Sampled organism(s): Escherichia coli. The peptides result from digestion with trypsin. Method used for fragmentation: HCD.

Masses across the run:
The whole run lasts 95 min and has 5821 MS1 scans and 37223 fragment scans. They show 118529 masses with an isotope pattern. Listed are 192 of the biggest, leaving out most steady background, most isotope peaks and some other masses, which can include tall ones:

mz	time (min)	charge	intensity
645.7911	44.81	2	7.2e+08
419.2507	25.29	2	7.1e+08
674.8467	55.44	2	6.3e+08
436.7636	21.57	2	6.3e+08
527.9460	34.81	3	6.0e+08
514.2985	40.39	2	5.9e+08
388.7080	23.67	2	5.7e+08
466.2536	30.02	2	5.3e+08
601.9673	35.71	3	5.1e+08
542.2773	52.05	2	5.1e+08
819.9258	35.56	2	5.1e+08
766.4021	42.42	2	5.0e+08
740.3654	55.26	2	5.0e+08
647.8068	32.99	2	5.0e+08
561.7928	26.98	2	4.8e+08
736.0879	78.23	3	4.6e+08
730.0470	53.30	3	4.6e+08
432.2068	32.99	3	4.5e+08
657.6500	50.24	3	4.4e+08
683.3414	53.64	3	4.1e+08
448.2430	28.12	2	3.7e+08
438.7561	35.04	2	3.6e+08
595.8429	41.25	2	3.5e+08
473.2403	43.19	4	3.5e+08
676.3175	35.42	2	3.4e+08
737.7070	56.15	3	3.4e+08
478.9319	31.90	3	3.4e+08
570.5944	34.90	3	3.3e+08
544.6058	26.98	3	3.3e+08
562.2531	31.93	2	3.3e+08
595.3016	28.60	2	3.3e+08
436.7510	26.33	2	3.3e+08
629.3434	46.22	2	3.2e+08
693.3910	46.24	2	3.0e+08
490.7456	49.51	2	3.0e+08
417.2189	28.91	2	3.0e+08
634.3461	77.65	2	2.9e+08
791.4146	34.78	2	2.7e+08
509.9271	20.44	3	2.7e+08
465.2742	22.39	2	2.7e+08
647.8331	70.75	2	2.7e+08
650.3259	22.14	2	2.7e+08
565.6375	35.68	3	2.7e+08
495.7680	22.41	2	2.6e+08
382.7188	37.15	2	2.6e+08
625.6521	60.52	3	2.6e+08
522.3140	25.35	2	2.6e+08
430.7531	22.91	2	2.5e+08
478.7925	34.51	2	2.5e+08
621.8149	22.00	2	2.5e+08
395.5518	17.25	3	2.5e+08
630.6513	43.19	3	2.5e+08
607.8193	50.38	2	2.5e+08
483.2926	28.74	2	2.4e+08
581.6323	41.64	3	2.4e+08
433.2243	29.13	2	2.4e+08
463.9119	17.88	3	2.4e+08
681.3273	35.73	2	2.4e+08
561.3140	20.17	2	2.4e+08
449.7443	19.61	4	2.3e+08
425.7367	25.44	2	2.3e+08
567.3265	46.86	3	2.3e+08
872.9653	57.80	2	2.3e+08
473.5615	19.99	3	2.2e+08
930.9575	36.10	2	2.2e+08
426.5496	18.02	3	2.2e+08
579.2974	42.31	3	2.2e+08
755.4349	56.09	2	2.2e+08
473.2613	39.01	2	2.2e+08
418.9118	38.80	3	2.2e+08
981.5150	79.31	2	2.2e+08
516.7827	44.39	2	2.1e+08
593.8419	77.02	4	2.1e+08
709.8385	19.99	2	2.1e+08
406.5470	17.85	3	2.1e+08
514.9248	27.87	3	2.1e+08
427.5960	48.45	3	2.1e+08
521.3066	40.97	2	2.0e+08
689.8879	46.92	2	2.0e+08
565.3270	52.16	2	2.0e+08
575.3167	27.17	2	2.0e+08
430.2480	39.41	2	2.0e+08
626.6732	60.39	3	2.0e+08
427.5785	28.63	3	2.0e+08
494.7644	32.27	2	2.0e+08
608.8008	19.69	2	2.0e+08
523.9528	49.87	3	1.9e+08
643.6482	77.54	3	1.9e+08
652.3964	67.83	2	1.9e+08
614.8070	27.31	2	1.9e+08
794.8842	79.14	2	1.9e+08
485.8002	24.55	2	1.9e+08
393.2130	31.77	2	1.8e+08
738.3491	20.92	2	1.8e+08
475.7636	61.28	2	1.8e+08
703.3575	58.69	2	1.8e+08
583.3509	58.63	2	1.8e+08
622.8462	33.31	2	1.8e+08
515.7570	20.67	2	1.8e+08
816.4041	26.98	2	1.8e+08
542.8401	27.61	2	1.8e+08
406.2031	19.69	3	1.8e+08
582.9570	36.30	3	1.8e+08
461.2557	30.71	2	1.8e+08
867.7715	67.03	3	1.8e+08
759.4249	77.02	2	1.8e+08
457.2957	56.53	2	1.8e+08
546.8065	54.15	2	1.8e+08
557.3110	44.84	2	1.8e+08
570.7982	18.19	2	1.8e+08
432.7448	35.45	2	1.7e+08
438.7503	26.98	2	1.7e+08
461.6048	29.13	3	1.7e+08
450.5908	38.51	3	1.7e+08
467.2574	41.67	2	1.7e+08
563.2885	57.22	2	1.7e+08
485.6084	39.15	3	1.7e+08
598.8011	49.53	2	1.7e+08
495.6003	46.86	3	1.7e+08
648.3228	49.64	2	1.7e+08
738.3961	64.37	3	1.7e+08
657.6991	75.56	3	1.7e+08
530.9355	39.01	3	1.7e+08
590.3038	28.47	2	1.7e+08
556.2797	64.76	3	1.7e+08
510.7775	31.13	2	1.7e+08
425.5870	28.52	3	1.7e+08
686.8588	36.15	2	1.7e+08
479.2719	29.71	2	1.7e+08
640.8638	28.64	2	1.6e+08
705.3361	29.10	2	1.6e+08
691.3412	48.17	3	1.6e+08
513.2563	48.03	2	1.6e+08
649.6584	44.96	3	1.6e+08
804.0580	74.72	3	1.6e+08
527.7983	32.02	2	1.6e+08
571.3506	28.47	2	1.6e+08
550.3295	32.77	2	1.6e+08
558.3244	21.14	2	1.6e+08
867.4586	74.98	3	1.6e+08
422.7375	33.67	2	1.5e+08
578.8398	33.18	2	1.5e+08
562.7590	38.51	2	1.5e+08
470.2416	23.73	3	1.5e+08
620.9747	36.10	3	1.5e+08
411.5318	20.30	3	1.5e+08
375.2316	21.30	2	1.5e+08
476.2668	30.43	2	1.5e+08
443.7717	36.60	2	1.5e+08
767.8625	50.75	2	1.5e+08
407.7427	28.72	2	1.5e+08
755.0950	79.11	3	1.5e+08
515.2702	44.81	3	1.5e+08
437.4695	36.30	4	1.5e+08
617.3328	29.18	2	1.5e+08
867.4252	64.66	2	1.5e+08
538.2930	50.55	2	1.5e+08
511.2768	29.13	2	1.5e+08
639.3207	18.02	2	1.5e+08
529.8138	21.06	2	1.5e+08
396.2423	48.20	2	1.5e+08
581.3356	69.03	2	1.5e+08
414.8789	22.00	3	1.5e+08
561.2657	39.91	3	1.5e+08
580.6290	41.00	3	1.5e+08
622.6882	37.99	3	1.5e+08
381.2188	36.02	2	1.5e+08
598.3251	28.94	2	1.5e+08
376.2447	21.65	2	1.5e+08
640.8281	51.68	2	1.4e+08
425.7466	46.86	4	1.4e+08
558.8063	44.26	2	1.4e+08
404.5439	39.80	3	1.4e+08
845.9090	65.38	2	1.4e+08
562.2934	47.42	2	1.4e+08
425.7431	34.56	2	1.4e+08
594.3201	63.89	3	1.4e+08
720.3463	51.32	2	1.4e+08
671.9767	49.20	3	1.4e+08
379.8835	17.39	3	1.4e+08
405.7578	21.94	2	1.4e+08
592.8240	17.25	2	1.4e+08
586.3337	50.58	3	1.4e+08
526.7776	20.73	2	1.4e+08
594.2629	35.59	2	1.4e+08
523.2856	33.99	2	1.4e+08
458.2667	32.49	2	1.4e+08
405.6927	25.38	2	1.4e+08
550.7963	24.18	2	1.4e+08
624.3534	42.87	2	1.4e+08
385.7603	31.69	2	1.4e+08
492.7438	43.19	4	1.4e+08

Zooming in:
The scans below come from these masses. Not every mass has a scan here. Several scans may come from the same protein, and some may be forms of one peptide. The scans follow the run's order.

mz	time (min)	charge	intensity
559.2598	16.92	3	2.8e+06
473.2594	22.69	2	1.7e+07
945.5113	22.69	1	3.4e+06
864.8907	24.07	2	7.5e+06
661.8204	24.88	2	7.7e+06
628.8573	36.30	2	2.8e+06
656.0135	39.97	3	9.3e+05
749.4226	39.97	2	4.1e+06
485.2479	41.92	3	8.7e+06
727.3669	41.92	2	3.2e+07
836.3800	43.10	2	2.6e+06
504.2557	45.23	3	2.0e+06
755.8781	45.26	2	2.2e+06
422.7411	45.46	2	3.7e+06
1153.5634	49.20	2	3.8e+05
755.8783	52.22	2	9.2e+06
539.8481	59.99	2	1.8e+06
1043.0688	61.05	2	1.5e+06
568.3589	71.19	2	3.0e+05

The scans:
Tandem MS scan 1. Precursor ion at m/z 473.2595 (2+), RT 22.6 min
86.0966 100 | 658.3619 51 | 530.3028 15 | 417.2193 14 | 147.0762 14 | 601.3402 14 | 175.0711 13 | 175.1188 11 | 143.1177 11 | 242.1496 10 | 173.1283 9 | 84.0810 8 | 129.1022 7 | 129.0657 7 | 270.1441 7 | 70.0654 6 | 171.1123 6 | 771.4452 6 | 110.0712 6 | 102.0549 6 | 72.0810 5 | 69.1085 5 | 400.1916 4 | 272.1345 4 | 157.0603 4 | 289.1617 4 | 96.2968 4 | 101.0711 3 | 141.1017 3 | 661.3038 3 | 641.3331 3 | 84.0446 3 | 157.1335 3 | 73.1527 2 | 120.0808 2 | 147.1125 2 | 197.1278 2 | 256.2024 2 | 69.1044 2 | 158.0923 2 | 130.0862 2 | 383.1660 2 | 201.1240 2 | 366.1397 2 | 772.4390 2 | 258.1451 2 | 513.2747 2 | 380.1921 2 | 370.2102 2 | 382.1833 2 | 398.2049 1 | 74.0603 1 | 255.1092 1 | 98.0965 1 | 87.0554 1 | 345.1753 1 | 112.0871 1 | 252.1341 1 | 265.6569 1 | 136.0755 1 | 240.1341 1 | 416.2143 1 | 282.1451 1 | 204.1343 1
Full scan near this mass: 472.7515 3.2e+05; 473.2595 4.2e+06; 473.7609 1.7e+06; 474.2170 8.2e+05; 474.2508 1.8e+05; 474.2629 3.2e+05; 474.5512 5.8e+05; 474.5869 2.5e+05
Peak labels: imm Q-NH3 at 84.04, imm L/I at 86.10, imm N at 87.06, imm Q at 101.07, imm R-NH3 at 112.09, internal GA at 129.07, internal LG-CO at 143.12, a2 at 147.08, b2-H2O at 157.06, y1-NH3 at 158.09, internal LG at 171.11, internal SL-CO at 173.13, b2 at 175.07, y1 at 175.12, internal SL at 201.12, internal SLG-H2O at 240.13, internal IQ at 242.15, internal SLG at 258.15, y4++ at 265.66, b3-H2O at 270.14, y2-NH3 at 272.13, y2 at 289.16, b4 at 345.18, internal GAIQ at 370.21, b5-H2O at 398.20, y3-NH3 at 400.19, b5 at 416.21, y3 at 417.22, y4-NH3 at 513.27, y4 at 530.30, y5 at 601.34, y6-NH3 at 641.33, y6 at 658.36, y7 at 771.45
Candidate: SSLGAIQNR
Estimated confidence: 99%
Protein: a variant or close relative of Flagellin (fliC, P04949)

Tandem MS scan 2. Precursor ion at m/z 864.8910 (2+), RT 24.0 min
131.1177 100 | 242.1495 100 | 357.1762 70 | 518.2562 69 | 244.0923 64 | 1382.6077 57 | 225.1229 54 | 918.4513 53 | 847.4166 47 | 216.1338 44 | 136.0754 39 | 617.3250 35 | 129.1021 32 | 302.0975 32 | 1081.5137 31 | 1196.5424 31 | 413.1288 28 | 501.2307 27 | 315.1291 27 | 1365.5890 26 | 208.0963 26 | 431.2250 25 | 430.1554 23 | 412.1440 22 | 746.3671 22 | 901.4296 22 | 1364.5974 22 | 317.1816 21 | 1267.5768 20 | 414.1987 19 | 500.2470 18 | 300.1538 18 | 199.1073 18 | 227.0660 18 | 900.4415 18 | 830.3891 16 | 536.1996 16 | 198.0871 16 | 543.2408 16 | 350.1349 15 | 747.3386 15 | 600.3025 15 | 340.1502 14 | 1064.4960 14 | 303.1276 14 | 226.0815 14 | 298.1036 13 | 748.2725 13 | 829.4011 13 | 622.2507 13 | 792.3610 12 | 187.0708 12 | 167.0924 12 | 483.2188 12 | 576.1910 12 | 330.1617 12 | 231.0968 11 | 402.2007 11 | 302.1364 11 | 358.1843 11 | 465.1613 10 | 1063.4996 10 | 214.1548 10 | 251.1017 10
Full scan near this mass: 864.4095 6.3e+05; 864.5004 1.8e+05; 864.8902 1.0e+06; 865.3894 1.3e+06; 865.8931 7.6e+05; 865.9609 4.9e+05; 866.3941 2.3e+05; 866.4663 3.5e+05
Peak labels: no ion series assigned
Candidate: no confident match

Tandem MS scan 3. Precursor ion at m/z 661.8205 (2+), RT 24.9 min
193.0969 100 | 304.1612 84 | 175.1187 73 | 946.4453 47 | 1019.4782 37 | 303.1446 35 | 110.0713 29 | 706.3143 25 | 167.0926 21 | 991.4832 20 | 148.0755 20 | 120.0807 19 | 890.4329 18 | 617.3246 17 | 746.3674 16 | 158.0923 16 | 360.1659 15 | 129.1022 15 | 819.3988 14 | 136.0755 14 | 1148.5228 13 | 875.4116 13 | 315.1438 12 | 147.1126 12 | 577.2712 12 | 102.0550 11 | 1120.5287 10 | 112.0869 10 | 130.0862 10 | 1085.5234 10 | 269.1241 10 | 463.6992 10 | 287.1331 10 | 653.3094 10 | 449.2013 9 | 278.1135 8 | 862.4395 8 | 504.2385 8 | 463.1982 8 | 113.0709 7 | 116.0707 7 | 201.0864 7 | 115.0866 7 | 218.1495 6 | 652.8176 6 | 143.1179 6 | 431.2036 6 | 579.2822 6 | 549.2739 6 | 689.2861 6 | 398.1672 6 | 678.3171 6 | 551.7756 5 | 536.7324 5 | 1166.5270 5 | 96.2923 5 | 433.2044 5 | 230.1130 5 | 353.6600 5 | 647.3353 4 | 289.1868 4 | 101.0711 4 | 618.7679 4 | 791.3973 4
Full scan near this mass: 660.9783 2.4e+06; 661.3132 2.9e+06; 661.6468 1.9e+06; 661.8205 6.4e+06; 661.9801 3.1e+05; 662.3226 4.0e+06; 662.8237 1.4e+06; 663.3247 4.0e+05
Peak labels: imm E at 102.06, imm R-NH3 at 112.09, imm Y at 136.08, y1-NH3 at 158.09, y1 at 175.12, a1 at 193.10, internal AE at 201.09, y2-NH3 at 287.13, y2 at 304.16, b5++ at 353.66, b2-NH3 at 360.17, b3-NH3 at 431.20, y3 at 433.20, y4 at 504.24, a4 at 549.27, y9++ at 551.78, b4 at 577.27, y5 at 617.32, parent-H2O++ at 652.82, parent-NH3++ at 653.31, a5 at 678.32, b5-NH3 at 689.29, b5 at 706.31, y6 at 746.37, b6 at 819.40, a7 at 862.44, y7 at 875.41, b7 at 890.43, y8 at 946.45, a8 at 991.48, b8 at 1019.48, y9-NH3 at 1085.52, a9 at 1120.53, b9 at 1148.52
Candidate: [Carbamidomethyl]-YRAEELAEER
Estimated confidence: 90%
Protein: ATP-dependent protease ATPase subunit HslU (hslU, P0A6H6)

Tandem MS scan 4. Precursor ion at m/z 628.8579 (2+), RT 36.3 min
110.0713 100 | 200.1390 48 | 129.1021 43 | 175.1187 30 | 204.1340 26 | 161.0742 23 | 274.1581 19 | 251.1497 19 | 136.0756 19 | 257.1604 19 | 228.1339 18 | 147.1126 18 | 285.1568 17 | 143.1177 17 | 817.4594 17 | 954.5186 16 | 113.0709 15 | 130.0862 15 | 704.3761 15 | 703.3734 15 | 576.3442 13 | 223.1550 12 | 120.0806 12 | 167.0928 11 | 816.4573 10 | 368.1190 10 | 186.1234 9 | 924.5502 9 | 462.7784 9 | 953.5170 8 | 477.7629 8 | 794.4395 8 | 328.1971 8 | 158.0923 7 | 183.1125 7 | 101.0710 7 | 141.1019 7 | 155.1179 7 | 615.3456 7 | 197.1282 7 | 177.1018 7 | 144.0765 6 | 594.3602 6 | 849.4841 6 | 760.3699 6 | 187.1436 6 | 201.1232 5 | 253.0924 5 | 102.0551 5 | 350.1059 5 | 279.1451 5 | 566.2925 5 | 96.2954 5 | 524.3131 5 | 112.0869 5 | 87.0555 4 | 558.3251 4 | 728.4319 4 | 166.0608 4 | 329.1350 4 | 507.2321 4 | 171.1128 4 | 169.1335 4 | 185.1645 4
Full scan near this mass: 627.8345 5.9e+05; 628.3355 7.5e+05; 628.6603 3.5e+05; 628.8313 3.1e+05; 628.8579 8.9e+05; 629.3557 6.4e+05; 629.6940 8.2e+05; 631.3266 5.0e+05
Peak labels: imm N at 87.06, y1-H2O at 129.10, y1-NH3 at 130.09, a1 at 144.08, y1 at 147.11, y2-H2O at 186.12, y2 at 204.13, a2 at 257.16, b2 at 285.16, y6 at 558.33, y7 at 615.35, y8 at 728.43, b9 at 954.52
Candidate: [Carbamidomethyl]-NILMIGPTGVGK
Estimated confidence: 65%
Could also be: NILM[Carbamidomethyl]IGPTGVGK (prob. 10%)
Protein: ATP-dependent protease ATPase subunit HslU (hslU, P0A6H6), if the peptide is right

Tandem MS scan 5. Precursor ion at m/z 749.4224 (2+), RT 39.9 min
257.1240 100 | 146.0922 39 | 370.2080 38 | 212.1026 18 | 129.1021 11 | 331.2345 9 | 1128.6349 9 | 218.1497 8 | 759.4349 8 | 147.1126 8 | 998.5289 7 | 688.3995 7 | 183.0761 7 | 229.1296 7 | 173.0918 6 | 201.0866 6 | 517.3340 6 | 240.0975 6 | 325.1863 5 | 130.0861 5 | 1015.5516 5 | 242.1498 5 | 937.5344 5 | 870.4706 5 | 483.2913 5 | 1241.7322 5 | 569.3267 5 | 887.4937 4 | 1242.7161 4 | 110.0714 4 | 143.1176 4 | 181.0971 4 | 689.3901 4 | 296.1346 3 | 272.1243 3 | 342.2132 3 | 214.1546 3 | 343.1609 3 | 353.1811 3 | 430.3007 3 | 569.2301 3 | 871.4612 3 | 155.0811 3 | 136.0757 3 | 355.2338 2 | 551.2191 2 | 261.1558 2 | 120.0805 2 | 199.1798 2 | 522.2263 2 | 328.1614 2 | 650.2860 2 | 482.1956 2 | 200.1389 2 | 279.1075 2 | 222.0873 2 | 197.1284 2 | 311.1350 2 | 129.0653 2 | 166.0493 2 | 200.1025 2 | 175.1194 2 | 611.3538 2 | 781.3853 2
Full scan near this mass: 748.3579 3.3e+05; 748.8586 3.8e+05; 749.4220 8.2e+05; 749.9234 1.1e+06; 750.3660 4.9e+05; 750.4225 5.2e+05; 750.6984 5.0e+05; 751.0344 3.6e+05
Peak labels: b1 at 129.07, y1-H2O at 129.10, y1-NH3 at 130.09, y1 at 147.11, internal QA at 200.10, y2-H2O at 200.14, internal QI-CO at 214.15, y2 at 218.15, a2 at 229.13, b2-NH3 at 240.10, internal QI at 242.15, b2 at 257.12, internal QQA at 328.16, y3 at 331.23, a3 at 342.21, b3-NH3 at 353.18, internal QII at 355.23, b3 at 370.21, y4 at 430.30, b4 at 483.29, y5 at 517.33, b5 at 611.35, y7 at 688.40, y8 at 759.43, y9-NH3 at 870.47, y9 at 887.49, y10-NH3 at 998.53, y10 at 1015.55, y11 at 1128.63
Candidate: [Carbamidomethyl]-AQIIQQAGNSVLAK
Estimated confidence: 85%
Protein: Flagellin (fliC, P04949)

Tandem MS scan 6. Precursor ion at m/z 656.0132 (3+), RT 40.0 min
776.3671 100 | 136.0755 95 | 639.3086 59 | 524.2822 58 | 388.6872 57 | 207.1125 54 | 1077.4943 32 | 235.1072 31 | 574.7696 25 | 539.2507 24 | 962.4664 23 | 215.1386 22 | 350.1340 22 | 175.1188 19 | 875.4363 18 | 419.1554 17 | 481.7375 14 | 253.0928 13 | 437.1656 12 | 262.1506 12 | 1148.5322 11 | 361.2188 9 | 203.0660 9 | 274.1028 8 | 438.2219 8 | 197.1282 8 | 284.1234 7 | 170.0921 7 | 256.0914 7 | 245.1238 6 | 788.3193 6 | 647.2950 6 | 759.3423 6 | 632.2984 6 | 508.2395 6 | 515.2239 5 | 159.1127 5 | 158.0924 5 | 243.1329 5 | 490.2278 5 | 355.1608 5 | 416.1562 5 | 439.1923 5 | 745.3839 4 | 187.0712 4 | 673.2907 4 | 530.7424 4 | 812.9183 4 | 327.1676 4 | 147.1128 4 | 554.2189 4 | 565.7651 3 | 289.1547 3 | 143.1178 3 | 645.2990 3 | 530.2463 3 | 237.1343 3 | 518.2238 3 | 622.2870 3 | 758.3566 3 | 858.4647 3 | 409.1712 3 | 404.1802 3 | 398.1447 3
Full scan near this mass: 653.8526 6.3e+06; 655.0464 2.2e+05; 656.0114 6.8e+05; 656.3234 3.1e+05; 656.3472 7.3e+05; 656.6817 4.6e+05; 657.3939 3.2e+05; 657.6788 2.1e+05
Peak labels: y1 at 147.11, a2 at 215.14, b2 at 243.13, y6 at 632.30, y7 at 745.38, y14++ at 812.92, y8 at 858.46
Candidate: EIVSELDKH[Carbamidomethyl]IIGQDNAK
Estimated confidence: 25%
Could also be: EIVSELDK[Carbamidomethyl]HIIGQDNAK (prob. 5%)
Protein: ATP-dependent protease ATPase subunit HslU (hslU, P0A6H6), if the peptide is right

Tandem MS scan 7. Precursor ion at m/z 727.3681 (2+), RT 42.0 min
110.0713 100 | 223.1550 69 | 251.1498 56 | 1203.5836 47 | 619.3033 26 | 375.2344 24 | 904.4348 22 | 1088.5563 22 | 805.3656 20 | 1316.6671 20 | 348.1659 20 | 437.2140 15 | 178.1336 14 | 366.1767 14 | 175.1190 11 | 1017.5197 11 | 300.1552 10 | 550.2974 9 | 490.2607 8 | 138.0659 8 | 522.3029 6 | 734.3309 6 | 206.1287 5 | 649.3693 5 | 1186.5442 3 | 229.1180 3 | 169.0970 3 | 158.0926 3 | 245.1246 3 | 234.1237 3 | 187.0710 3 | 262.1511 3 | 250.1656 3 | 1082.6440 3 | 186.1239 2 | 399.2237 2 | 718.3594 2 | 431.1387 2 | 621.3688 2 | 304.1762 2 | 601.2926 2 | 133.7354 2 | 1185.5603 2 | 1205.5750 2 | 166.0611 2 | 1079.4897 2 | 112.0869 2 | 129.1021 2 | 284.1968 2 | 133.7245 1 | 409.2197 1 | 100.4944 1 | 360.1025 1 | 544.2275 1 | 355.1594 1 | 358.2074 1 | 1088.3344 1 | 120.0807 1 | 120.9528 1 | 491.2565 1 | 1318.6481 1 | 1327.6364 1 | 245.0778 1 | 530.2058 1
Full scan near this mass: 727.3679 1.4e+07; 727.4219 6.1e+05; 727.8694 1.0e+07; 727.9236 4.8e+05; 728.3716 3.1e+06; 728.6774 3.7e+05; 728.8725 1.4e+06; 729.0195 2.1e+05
Peak labels: imm H at 110.07, imm R-NH3 at 112.09, y1-NH3 at 158.09, y1 at 175.12, internal DA at 187.07, a2 at 223.16, internal LD at 229.12, internal DE at 245.08, y2-NH3 at 245.12, b2 at 251.15, y2 at 262.15, internal ALV at 284.20, internal LDA at 300.16, b3-H2O at 348.17, y3-NH3 at 358.21, internal DED at 360.10, b3 at 366.18, y3 at 375.23, internal DALV at 399.22, a4 at 409.22, internal ADED at 431.14, b4 at 437.21, y4 at 490.26, a5 at 522.30, b5 at 550.30, y5-H2O at 601.29, y5 at 619.30, a6 at 621.37, b6 at 649.37, parent-H2O++ at 718.36, y6 at 734.33, y7 at 805.37, y8 at 904.43, y9 at 1017.52, b10 at 1079.49, y10 at 1088.56, y11 at 1203.58, y12 at 1316.67
Candidate: HLDALVADEDLSR
Estimated confidence: 99%
Protein: ATP-dependent protease ATPase subunit HslU (hslU, P0A6H6)

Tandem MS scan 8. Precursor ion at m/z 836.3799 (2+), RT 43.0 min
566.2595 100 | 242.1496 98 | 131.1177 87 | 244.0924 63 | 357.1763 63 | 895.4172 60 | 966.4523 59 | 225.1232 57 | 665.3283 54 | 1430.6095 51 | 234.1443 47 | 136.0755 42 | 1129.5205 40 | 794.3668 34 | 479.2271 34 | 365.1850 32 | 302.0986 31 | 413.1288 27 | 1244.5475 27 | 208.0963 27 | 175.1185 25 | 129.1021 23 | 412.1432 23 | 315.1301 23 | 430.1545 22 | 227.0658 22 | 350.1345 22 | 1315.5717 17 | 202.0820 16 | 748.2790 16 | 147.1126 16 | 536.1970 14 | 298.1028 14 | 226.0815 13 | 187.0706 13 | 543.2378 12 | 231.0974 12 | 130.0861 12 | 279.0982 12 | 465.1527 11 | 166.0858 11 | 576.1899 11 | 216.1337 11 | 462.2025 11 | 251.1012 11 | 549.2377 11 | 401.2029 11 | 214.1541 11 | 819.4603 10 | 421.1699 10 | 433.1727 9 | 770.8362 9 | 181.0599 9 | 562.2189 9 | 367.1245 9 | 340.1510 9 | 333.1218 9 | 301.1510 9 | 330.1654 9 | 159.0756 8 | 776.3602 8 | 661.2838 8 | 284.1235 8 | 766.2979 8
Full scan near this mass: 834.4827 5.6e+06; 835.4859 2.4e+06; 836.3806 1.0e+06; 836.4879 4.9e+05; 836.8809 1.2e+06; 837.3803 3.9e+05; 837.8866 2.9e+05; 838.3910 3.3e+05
Peak labels: y1-H2O at 129.10, y1-NH3 at 130.09, imm Y at 136.08, y1 at 147.11, internal DA-CO at 159.08, internal DA at 187.07, internal SN at 202.08, a2 at 214.15, y2-H2O at 216.13, b2-NH3 at 225.12, internal TE at 231.10, y2 at 234.14, b2 at 242.15, internal QD at 244.09, internal DY-CO at 251.10, internal DY at 279.10, internal VSN at 301.15, internal DAD at 302.10, internal QDA at 315.13, internal TEV at 330.17, internal SNM at 333.12, b3-NH3 at 340.15, internal ADY at 350.13, b3 at 357.18, y3 at 365.19, internal ATEV at 401.20, internal ADYA at 421.17, internal QDAD at 430.15, y4-NH3 at 462.20, y4 at 479.23, b5 at 543.24, y5-NH3 at 549.24, y5 at 566.26, y6 at 665.33, y14-H2O++ at 770.84, y7-H2O at 776.36, y7 at 794.37, y8 at 895.42, y9 at 966.45, y10 at 1129.52, y11 at 1244.55, y12 at 1315.57, y13 at 1430.61
Candidate: IQDADYATEVSNMSK
Estimated confidence: 99%
Protein: Flagellin (fliC, P04949)

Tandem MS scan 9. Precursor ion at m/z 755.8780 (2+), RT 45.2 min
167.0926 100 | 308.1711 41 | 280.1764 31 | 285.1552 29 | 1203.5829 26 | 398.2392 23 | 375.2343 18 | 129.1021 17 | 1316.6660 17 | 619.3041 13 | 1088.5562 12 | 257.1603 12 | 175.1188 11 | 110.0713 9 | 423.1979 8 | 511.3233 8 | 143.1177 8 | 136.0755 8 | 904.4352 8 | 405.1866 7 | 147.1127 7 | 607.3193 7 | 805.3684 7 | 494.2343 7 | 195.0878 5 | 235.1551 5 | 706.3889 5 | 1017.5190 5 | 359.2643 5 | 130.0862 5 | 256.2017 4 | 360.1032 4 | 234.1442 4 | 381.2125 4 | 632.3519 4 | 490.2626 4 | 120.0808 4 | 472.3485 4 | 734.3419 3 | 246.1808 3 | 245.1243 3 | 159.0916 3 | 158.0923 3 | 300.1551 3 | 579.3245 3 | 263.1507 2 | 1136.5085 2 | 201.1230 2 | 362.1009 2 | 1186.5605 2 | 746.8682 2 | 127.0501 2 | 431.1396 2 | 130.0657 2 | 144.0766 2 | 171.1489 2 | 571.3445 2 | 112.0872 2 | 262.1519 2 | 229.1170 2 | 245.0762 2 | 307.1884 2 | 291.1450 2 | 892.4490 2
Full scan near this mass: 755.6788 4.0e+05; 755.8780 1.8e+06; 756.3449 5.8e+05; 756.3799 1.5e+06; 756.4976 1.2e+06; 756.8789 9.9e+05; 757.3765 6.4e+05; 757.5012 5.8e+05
Compared with scan 7, this peptide measures about 57.02 Da heavier. Shared peaks include that scan's y4, y5, y7, y8, y9, y10, y11 and y12. Moved by the same mass: scan 7's b2 to 308.17, b3 to 423.20, b4 to 494.23, b5 to 607.32, b6 to 706.39.
Peak labels: imm H at 110.07, imm R-NH3 at 112.09, y1-NH3 at 158.09, a1 at 167.09, y1 at 175.12, internal LS at 201.12, internal LD at 229.12, internal DE at 245.08, y2-NH3 at 245.12, y2 at 262.15, a2 at 280.18, internal LDA at 300.16, b2 at 308.17, internal DED at 360.10, y3 at 375.23, b3-H2O at 405.19, b3 at 423.20, internal ADED at 431.14, y4 at 490.26, b4 at 494.23, a5 at 579.32, b5 at 607.32, y5 at 619.30, b6 at 706.39, parent-H2O++ at 746.87, y7 at 805.37, b8 at 892.45, y8 at 904.44, y9 at 1017.52, y10 at 1088.56, y11-NH3 at 1186.56, y11 at 1203.58, y12 at 1316.67
Candidate: H[Carbamidomethyl]LDALVADEDLSR
Estimated confidence: 60%
Could also be: [Carbamidomethyl]-HLDALVADEDLSR (prob. 30%)
Protein: ATP-dependent protease ATPase subunit HslU (hslU, P0A6H6)

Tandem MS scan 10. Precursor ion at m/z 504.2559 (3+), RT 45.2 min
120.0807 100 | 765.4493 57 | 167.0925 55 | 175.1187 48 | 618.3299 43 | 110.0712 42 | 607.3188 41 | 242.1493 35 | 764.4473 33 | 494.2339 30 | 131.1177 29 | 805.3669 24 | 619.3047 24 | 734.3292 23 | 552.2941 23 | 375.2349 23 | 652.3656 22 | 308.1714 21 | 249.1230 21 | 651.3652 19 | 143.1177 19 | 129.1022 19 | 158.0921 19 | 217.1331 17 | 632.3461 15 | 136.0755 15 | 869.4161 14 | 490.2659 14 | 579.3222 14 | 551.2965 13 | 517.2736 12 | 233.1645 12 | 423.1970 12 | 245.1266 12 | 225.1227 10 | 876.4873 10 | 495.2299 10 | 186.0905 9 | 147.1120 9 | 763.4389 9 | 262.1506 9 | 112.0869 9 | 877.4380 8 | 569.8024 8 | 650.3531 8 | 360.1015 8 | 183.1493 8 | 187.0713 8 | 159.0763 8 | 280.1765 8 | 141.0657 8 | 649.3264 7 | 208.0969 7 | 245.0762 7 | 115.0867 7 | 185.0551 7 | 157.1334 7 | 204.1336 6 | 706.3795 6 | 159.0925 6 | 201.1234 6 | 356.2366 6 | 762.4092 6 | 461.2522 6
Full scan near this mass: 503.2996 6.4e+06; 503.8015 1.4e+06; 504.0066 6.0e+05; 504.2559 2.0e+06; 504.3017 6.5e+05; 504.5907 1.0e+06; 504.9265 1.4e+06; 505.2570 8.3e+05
Relative to scan 7, the neutral mass is about 57.02 Da heavier. The peaks in common include scan 7's y1, y2, y3, y4, y5, y6 and y7. Shifted by that mass: scan 7's b2 to 308.17, b3 to 423.20, b4 to 494.23, b5 to 607.32, b6 to 706.38.
Peak labels: imm H at 110.07, imm R-NH3 at 112.09, y1-NH3 at 158.09, a1 at 167.09, y1 at 175.12, y2-NH3 at 245.13, y2 at 262.15, a2 at 280.18, b2 at 308.17, internal DED at 360.10, y3 at 375.23, b3 at 423.20, y4 at 490.27, b4 at 494.23, a5 at 579.32, b5 at 607.32, y5 at 619.30, b6 at 706.38, y6 at 734.33, y7 at 805.37
Candidate: [Carbamidomethyl]-HLDALVADEDLSR
Estimated confidence: 50%
Could also be: H[Carbamidomethyl]LDALVADEDLSR (prob. 20%)
Protein: ATP-dependent protease ATPase subunit HslU (hslU, P0A6H6), if the peptide is right

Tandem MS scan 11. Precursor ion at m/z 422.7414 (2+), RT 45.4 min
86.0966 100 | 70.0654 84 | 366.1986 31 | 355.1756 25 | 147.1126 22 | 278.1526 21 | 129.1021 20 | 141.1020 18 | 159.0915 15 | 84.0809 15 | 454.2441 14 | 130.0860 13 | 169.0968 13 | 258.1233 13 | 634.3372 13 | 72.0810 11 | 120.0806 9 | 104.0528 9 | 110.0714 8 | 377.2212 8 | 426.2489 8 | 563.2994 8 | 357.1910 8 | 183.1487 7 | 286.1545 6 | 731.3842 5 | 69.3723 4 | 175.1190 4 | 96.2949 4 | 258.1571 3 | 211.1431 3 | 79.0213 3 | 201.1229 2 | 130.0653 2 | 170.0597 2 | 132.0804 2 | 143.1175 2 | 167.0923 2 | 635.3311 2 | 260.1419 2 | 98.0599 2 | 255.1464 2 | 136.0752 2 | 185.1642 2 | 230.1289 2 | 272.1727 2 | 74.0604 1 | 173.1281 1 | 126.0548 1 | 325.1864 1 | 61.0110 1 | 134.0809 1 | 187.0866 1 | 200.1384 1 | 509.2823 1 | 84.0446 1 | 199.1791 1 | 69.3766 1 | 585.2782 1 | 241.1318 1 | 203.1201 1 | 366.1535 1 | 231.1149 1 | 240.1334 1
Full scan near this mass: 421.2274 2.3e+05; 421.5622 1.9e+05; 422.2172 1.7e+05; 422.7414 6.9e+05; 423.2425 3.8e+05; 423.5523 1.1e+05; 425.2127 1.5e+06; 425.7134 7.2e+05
Peak labels: imm P at 70.07, imm V at 72.08, imm K-NH3 at 84.08, imm L/I at 86.10, imm M at 104.05, y1-H2O at 129.10, y1-NH3 at 130.09, internal PA-CO at 141.10, y1 at 147.11, imm W at 159.09, internal PA at 169.10, a2 at 183.15, internal VM-CO at 203.12, b2 at 211.14, internal AW-CO at 230.13, internal VM at 231.11, internal AW at 258.12, internal WV-CO at 258.16, y2-H2O at 260.14, y2 at 278.15, internal WV at 286.15, internal PAW at 355.18, internal AWV at 357.19, y6++ at 366.20, y3 at 377.22, internal PAWV at 454.24, y4 at 563.30, y5 at 634.34, y6 at 731.38
Candidate: LPAWVMK
Estimated confidence: 99%
Protein: Inhibitor of vertebrate lysozyme (ivy, P0AD60)

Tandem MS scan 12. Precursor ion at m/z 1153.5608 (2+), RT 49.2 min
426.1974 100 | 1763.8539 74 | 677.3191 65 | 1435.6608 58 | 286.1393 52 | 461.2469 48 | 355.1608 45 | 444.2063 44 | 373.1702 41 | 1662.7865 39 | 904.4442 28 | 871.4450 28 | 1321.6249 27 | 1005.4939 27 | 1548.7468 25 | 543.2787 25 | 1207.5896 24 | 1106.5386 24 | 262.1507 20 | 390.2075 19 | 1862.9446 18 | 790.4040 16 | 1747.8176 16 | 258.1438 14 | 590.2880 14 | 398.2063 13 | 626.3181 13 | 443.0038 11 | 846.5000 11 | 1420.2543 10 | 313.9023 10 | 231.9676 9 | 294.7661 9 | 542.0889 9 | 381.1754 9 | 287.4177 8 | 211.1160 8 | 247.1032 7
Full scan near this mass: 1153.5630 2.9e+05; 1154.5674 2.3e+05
Peak labels: a2 at 258.14, y2 at 262.15, b2 at 286.14, b3-H2O at 355.16, b3 at 373.17, y3 at 390.21, b4-H2O at 426.20, b4 at 444.21, y4 at 461.25, b5 at 543.28, y5 at 590.29, b6-H2O at 626.32, y6 at 677.32, y7 at 790.40, b8 at 871.45, y8 at 904.44, y9 at 1005.49, y10 at 1106.54, y11 at 1207.59, y12 at 1321.62, y13 at 1435.66, y14 at 1548.75, y15 at 1662.79, y16 at 1763.85
Candidate: [Carbamidomethyl]-LDSAVTNLNNTTTNLSEAQSR
Estimated confidence: 75%
Protein: Flagellin (fliC, P04949), if the peptide is right

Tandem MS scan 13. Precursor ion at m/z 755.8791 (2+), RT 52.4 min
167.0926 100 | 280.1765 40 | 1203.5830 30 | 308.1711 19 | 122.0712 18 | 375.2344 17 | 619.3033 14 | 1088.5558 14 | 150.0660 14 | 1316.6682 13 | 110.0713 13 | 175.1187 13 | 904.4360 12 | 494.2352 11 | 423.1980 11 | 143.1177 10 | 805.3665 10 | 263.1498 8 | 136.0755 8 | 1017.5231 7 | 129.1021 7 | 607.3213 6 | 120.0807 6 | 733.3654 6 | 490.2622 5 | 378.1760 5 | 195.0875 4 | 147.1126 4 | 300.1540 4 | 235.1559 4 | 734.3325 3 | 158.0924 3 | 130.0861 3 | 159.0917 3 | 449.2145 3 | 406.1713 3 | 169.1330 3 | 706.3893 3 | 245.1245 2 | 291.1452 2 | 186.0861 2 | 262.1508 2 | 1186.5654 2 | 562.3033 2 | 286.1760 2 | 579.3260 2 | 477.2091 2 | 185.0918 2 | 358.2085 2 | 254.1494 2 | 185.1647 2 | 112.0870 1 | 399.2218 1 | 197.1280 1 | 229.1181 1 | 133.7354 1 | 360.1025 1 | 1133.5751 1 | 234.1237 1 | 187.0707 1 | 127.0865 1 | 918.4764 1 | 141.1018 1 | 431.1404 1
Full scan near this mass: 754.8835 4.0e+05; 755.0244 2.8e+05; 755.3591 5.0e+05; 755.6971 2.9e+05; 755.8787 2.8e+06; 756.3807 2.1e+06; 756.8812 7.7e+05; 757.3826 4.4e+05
Relative to scan 7, the neutral mass is about 57.02 Da heavier. The peaks in common include scan 7's y5, y6, y7, y8, y9, y10, y11 and y12. Moved by the same mass: scan 7's b2 to 308.17, b3 to 423.20, b4 to 494.24, b5 to 607.32, b6 to 706.39.
Peak labels: imm H at 110.07, imm R-NH3 at 112.09, y1-NH3 at 158.09, a1 at 167.09, y1 at 175.12, internal DA at 187.07, b1 at 195.09, internal LD at 229.12, y2-NH3 at 245.12, y2 at 262.15, a2 at 280.18, internal LDA at 300.15, b2 at 308.17, y3-NH3 at 358.21, internal DED at 360.10, y3 at 375.23, internal DALV at 399.22, b3 at 423.20, internal ADED at 431.14, y4 at 490.26, b4 at 494.24, a5 at 579.33, b5 at 607.32, y5 at 619.30, b6 at 706.39, y6 at 734.33, y7 at 805.37, y8 at 904.44, y9 at 1017.52, y10 at 1088.56, y11-NH3 at 1186.57, y11 at 1203.58, y12 at 1316.67
Candidate: [Carbamidomethyl]-HLDALVADEDLSR
Estimated confidence: 65%
Could also be: H[Carbamidomethyl]LDALVADEDLSR (prob. 20%)
Protein: ATP-dependent protease ATPase subunit HslU (hslU, P0A6H6)

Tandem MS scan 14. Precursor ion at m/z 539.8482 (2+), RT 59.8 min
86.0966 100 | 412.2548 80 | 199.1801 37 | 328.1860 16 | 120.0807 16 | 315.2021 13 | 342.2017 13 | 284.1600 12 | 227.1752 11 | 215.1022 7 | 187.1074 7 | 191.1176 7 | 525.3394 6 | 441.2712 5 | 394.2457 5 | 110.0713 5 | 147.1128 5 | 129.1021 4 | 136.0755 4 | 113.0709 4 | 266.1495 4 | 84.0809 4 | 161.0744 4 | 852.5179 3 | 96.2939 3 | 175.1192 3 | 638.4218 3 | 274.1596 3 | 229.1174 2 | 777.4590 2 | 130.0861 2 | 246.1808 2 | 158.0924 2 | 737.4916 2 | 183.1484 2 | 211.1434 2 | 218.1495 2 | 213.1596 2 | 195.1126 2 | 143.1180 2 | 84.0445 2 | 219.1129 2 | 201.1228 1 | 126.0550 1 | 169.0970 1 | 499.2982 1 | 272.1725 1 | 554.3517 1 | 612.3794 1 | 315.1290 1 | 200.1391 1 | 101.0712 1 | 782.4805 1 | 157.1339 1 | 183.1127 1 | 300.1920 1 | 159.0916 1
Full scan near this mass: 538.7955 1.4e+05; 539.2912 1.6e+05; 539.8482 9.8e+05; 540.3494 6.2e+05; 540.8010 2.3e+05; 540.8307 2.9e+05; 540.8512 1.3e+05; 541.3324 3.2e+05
Peak labels: imm K-NH3 at 84.08, imm L/I at 86.10, y1-H2O at 129.10, y1-NH3 at 130.09, y1 at 147.11, internal PA at 169.10, internal IP-CO at 183.15, internal DV-CO at 187.11, internal PP at 195.11, a2 at 199.18, y2-H2O at 200.14, y2-NH3 at 201.12, internal IP at 211.14, internal VL at 213.16, internal DV at 215.10, y2 at 218.15, b2 at 227.18, internal LD at 229.12, internal PPA at 266.15, y3 at 315.20, internal LDV at 328.19, b3 at 342.20, y4-H2O at 394.25, y4 at 412.25, b4 at 441.27, y5 at 525.34, b5 at 554.35, y6 at 638.42, y7 at 737.49, y8 at 852.52
Candidate: ILDVLIPPAK
Estimated confidence: 99%
Protein: ATP-dependent protease ATPase subunit HslU (hslU, P0A6H6)

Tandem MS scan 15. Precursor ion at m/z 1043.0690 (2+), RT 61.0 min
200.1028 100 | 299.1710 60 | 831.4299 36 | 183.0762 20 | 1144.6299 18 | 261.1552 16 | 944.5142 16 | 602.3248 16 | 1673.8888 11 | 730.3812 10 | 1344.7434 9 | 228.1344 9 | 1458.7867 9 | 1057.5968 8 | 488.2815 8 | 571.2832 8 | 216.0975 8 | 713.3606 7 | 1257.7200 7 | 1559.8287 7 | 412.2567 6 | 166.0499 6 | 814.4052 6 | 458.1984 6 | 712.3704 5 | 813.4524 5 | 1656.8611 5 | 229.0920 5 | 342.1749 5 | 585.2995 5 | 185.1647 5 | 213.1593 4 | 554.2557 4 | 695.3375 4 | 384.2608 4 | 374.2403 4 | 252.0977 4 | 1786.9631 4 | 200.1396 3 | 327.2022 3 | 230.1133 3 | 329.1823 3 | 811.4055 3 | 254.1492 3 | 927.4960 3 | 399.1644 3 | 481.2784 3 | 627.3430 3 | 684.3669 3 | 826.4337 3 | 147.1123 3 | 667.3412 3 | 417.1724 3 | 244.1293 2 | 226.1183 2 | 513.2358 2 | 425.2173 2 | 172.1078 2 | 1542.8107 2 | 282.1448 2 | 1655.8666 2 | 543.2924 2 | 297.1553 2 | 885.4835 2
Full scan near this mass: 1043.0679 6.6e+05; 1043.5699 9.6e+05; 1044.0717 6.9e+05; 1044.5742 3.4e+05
Peak labels: y1 at 147.11, a2 at 172.11, b2-NH3 at 183.08, internal VI-CO at 185.16, b2 at 200.10, internal QV-CO at 200.14, internal VI at 213.16, internal NT at 216.10, internal QV at 228.13, internal NN at 229.09, internal TQ at 230.11, y2-NH3 at 244.13, y2 at 261.16, b3-NH3 at 282.14, b3 at 299.17, internal VIN at 327.20, internal INT at 329.18, internal NNI at 342.17, y3 at 374.24, a4 at 384.26, b4 at 412.26, internal NTNS at 417.17, internal TQNN at 458.20, y4 at 488.28, y5-NH3 at 585.30, y5 at 602.32, b6 at 627.34, y6-NH3 at 713.36, y6 at 730.38, y7-NH3 at 814.41, y7 at 831.43, y8-NH3 at 927.50, y8 at 944.51, y9 at 1057.60, y10 at 1144.63, y11 at 1257.72, y12 at 1344.74, y13 at 1458.79, y14-NH3 at 1542.81, y14 at 1559.83, y15-H2O at 1655.87, y15-NH3 at 1656.86, y15 at 1673.89, y16 at 1786.96
Candidate: AQVINTNSLSLITQNNINK
Estimated confidence: 99%
Protein: Flagellin (fliC, P04949)

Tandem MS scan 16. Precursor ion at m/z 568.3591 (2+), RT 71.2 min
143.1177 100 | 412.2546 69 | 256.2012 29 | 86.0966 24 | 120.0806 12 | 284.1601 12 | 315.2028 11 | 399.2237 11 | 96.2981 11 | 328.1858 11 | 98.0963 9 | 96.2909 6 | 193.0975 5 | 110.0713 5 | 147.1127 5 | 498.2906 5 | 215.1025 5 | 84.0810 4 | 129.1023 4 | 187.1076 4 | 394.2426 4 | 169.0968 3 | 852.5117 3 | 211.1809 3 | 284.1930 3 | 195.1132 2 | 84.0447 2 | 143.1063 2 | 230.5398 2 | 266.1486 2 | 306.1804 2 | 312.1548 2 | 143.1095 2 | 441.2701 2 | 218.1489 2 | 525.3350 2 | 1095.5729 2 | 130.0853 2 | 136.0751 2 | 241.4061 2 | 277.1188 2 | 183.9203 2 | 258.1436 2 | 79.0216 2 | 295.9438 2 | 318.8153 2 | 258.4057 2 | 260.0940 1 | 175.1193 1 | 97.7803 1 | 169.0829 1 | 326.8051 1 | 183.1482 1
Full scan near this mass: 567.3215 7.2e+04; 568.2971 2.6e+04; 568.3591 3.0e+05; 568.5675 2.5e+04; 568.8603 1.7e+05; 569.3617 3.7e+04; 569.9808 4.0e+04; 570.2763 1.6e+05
Compared with scan 14, this peptide measures about 57.02 Da heavier. Recurring here: scan 14's y1, y2, y3, y4, y5 and y8. Shifted by that mass: that scan's b2 to 284.19, b3 to 399.22, b4 to 498.29.
Peak labels: imm K-NH3 at 84.08, imm L/I at 86.10, y1-H2O at 129.10, y1-NH3 at 130.09, a1 at 143.12, y1 at 147.11, internal PA at 169.10, internal DV-CO at 187.11, internal PP at 195.11, internal DV at 215.10, y2 at 218.15, a2 at 256.20, internal PPA at 266.15, b2 at 284.19, y3 at 315.20, internal LDV at 328.19, y4-H2O at 394.24, b3 at 399.22, y4 at 412.25, internal LDVL at 441.27, b4 at 498.29, y5 at 525.34, y8 at 852.51
Candidate: [Carbamidomethyl]-ILDVLIPPAK
Estimated confidence: 75%
Protein: ATP-dependent protease ATPase subunit HslU (hslU, P0A6H6), if the peptide is right

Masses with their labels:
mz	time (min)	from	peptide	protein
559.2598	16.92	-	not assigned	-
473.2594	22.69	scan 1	SSLGAIQNR	a variant or close relative of fliC
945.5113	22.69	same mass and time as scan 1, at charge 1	SSLGAIQNR	a variant or close relative of fliC
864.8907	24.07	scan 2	not assigned	-
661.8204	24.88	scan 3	[Carbamidomethyl]-YRAEELAEER	hslU
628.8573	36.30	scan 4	[Carbamidomethyl]-NILMIGPTGVGK (uncertain)	hslU, if the peptide is right
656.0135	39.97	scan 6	EIVSELDKH[Carbamidomethyl]IIGQDNAK (only a guess)	hslU, if the peptide is right
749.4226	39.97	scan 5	[Carbamidomethyl]-AQIIQQAGNSVLAK	fliC
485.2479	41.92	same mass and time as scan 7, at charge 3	HLDALVADEDLSR	hslU
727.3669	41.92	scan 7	HLDALVADEDLSR	hslU
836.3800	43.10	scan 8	IQDADYATEVSNMSK	fliC
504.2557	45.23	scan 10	[Carbamidomethyl]-HLDALVADEDLSR (uncertain)	hslU, if the peptide is right
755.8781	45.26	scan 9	H[Carbamidomethyl]LDALVADEDLSR (site uncertain)	hslU
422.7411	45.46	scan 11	LPAWVMK	ivy
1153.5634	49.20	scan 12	[Carbamidomethyl]-LDSAVTNLNNTTTNLSEAQSR (uncertain)	fliC, if the peptide is right
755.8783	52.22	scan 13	[Carbamidomethyl]-HLDALVADEDLSR (site uncertain)	hslU
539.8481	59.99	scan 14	ILDVLIPPAK	hslU
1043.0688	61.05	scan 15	AQVINTNSLSLITQNNINK	fliC
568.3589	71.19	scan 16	[Carbamidomethyl]-ILDVLIPPAK (uncertain)	hslU, if the peptide is right

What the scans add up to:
- Scans 1, 5, 8 and 15: 4 peptides of Flagellin (fliC, P04949) or of its close relatives. Scan 12 may belong here too.
- Scans 3, 7, 9, 13 and 14: 3 peptides of ATP-dependent protease ATPase subunit HslU (hslU, P0A6H6). These scans cover residues 121-140 and 428-440 of its 443 residues. Scans 4, 6, 10 and 16 may belong here too.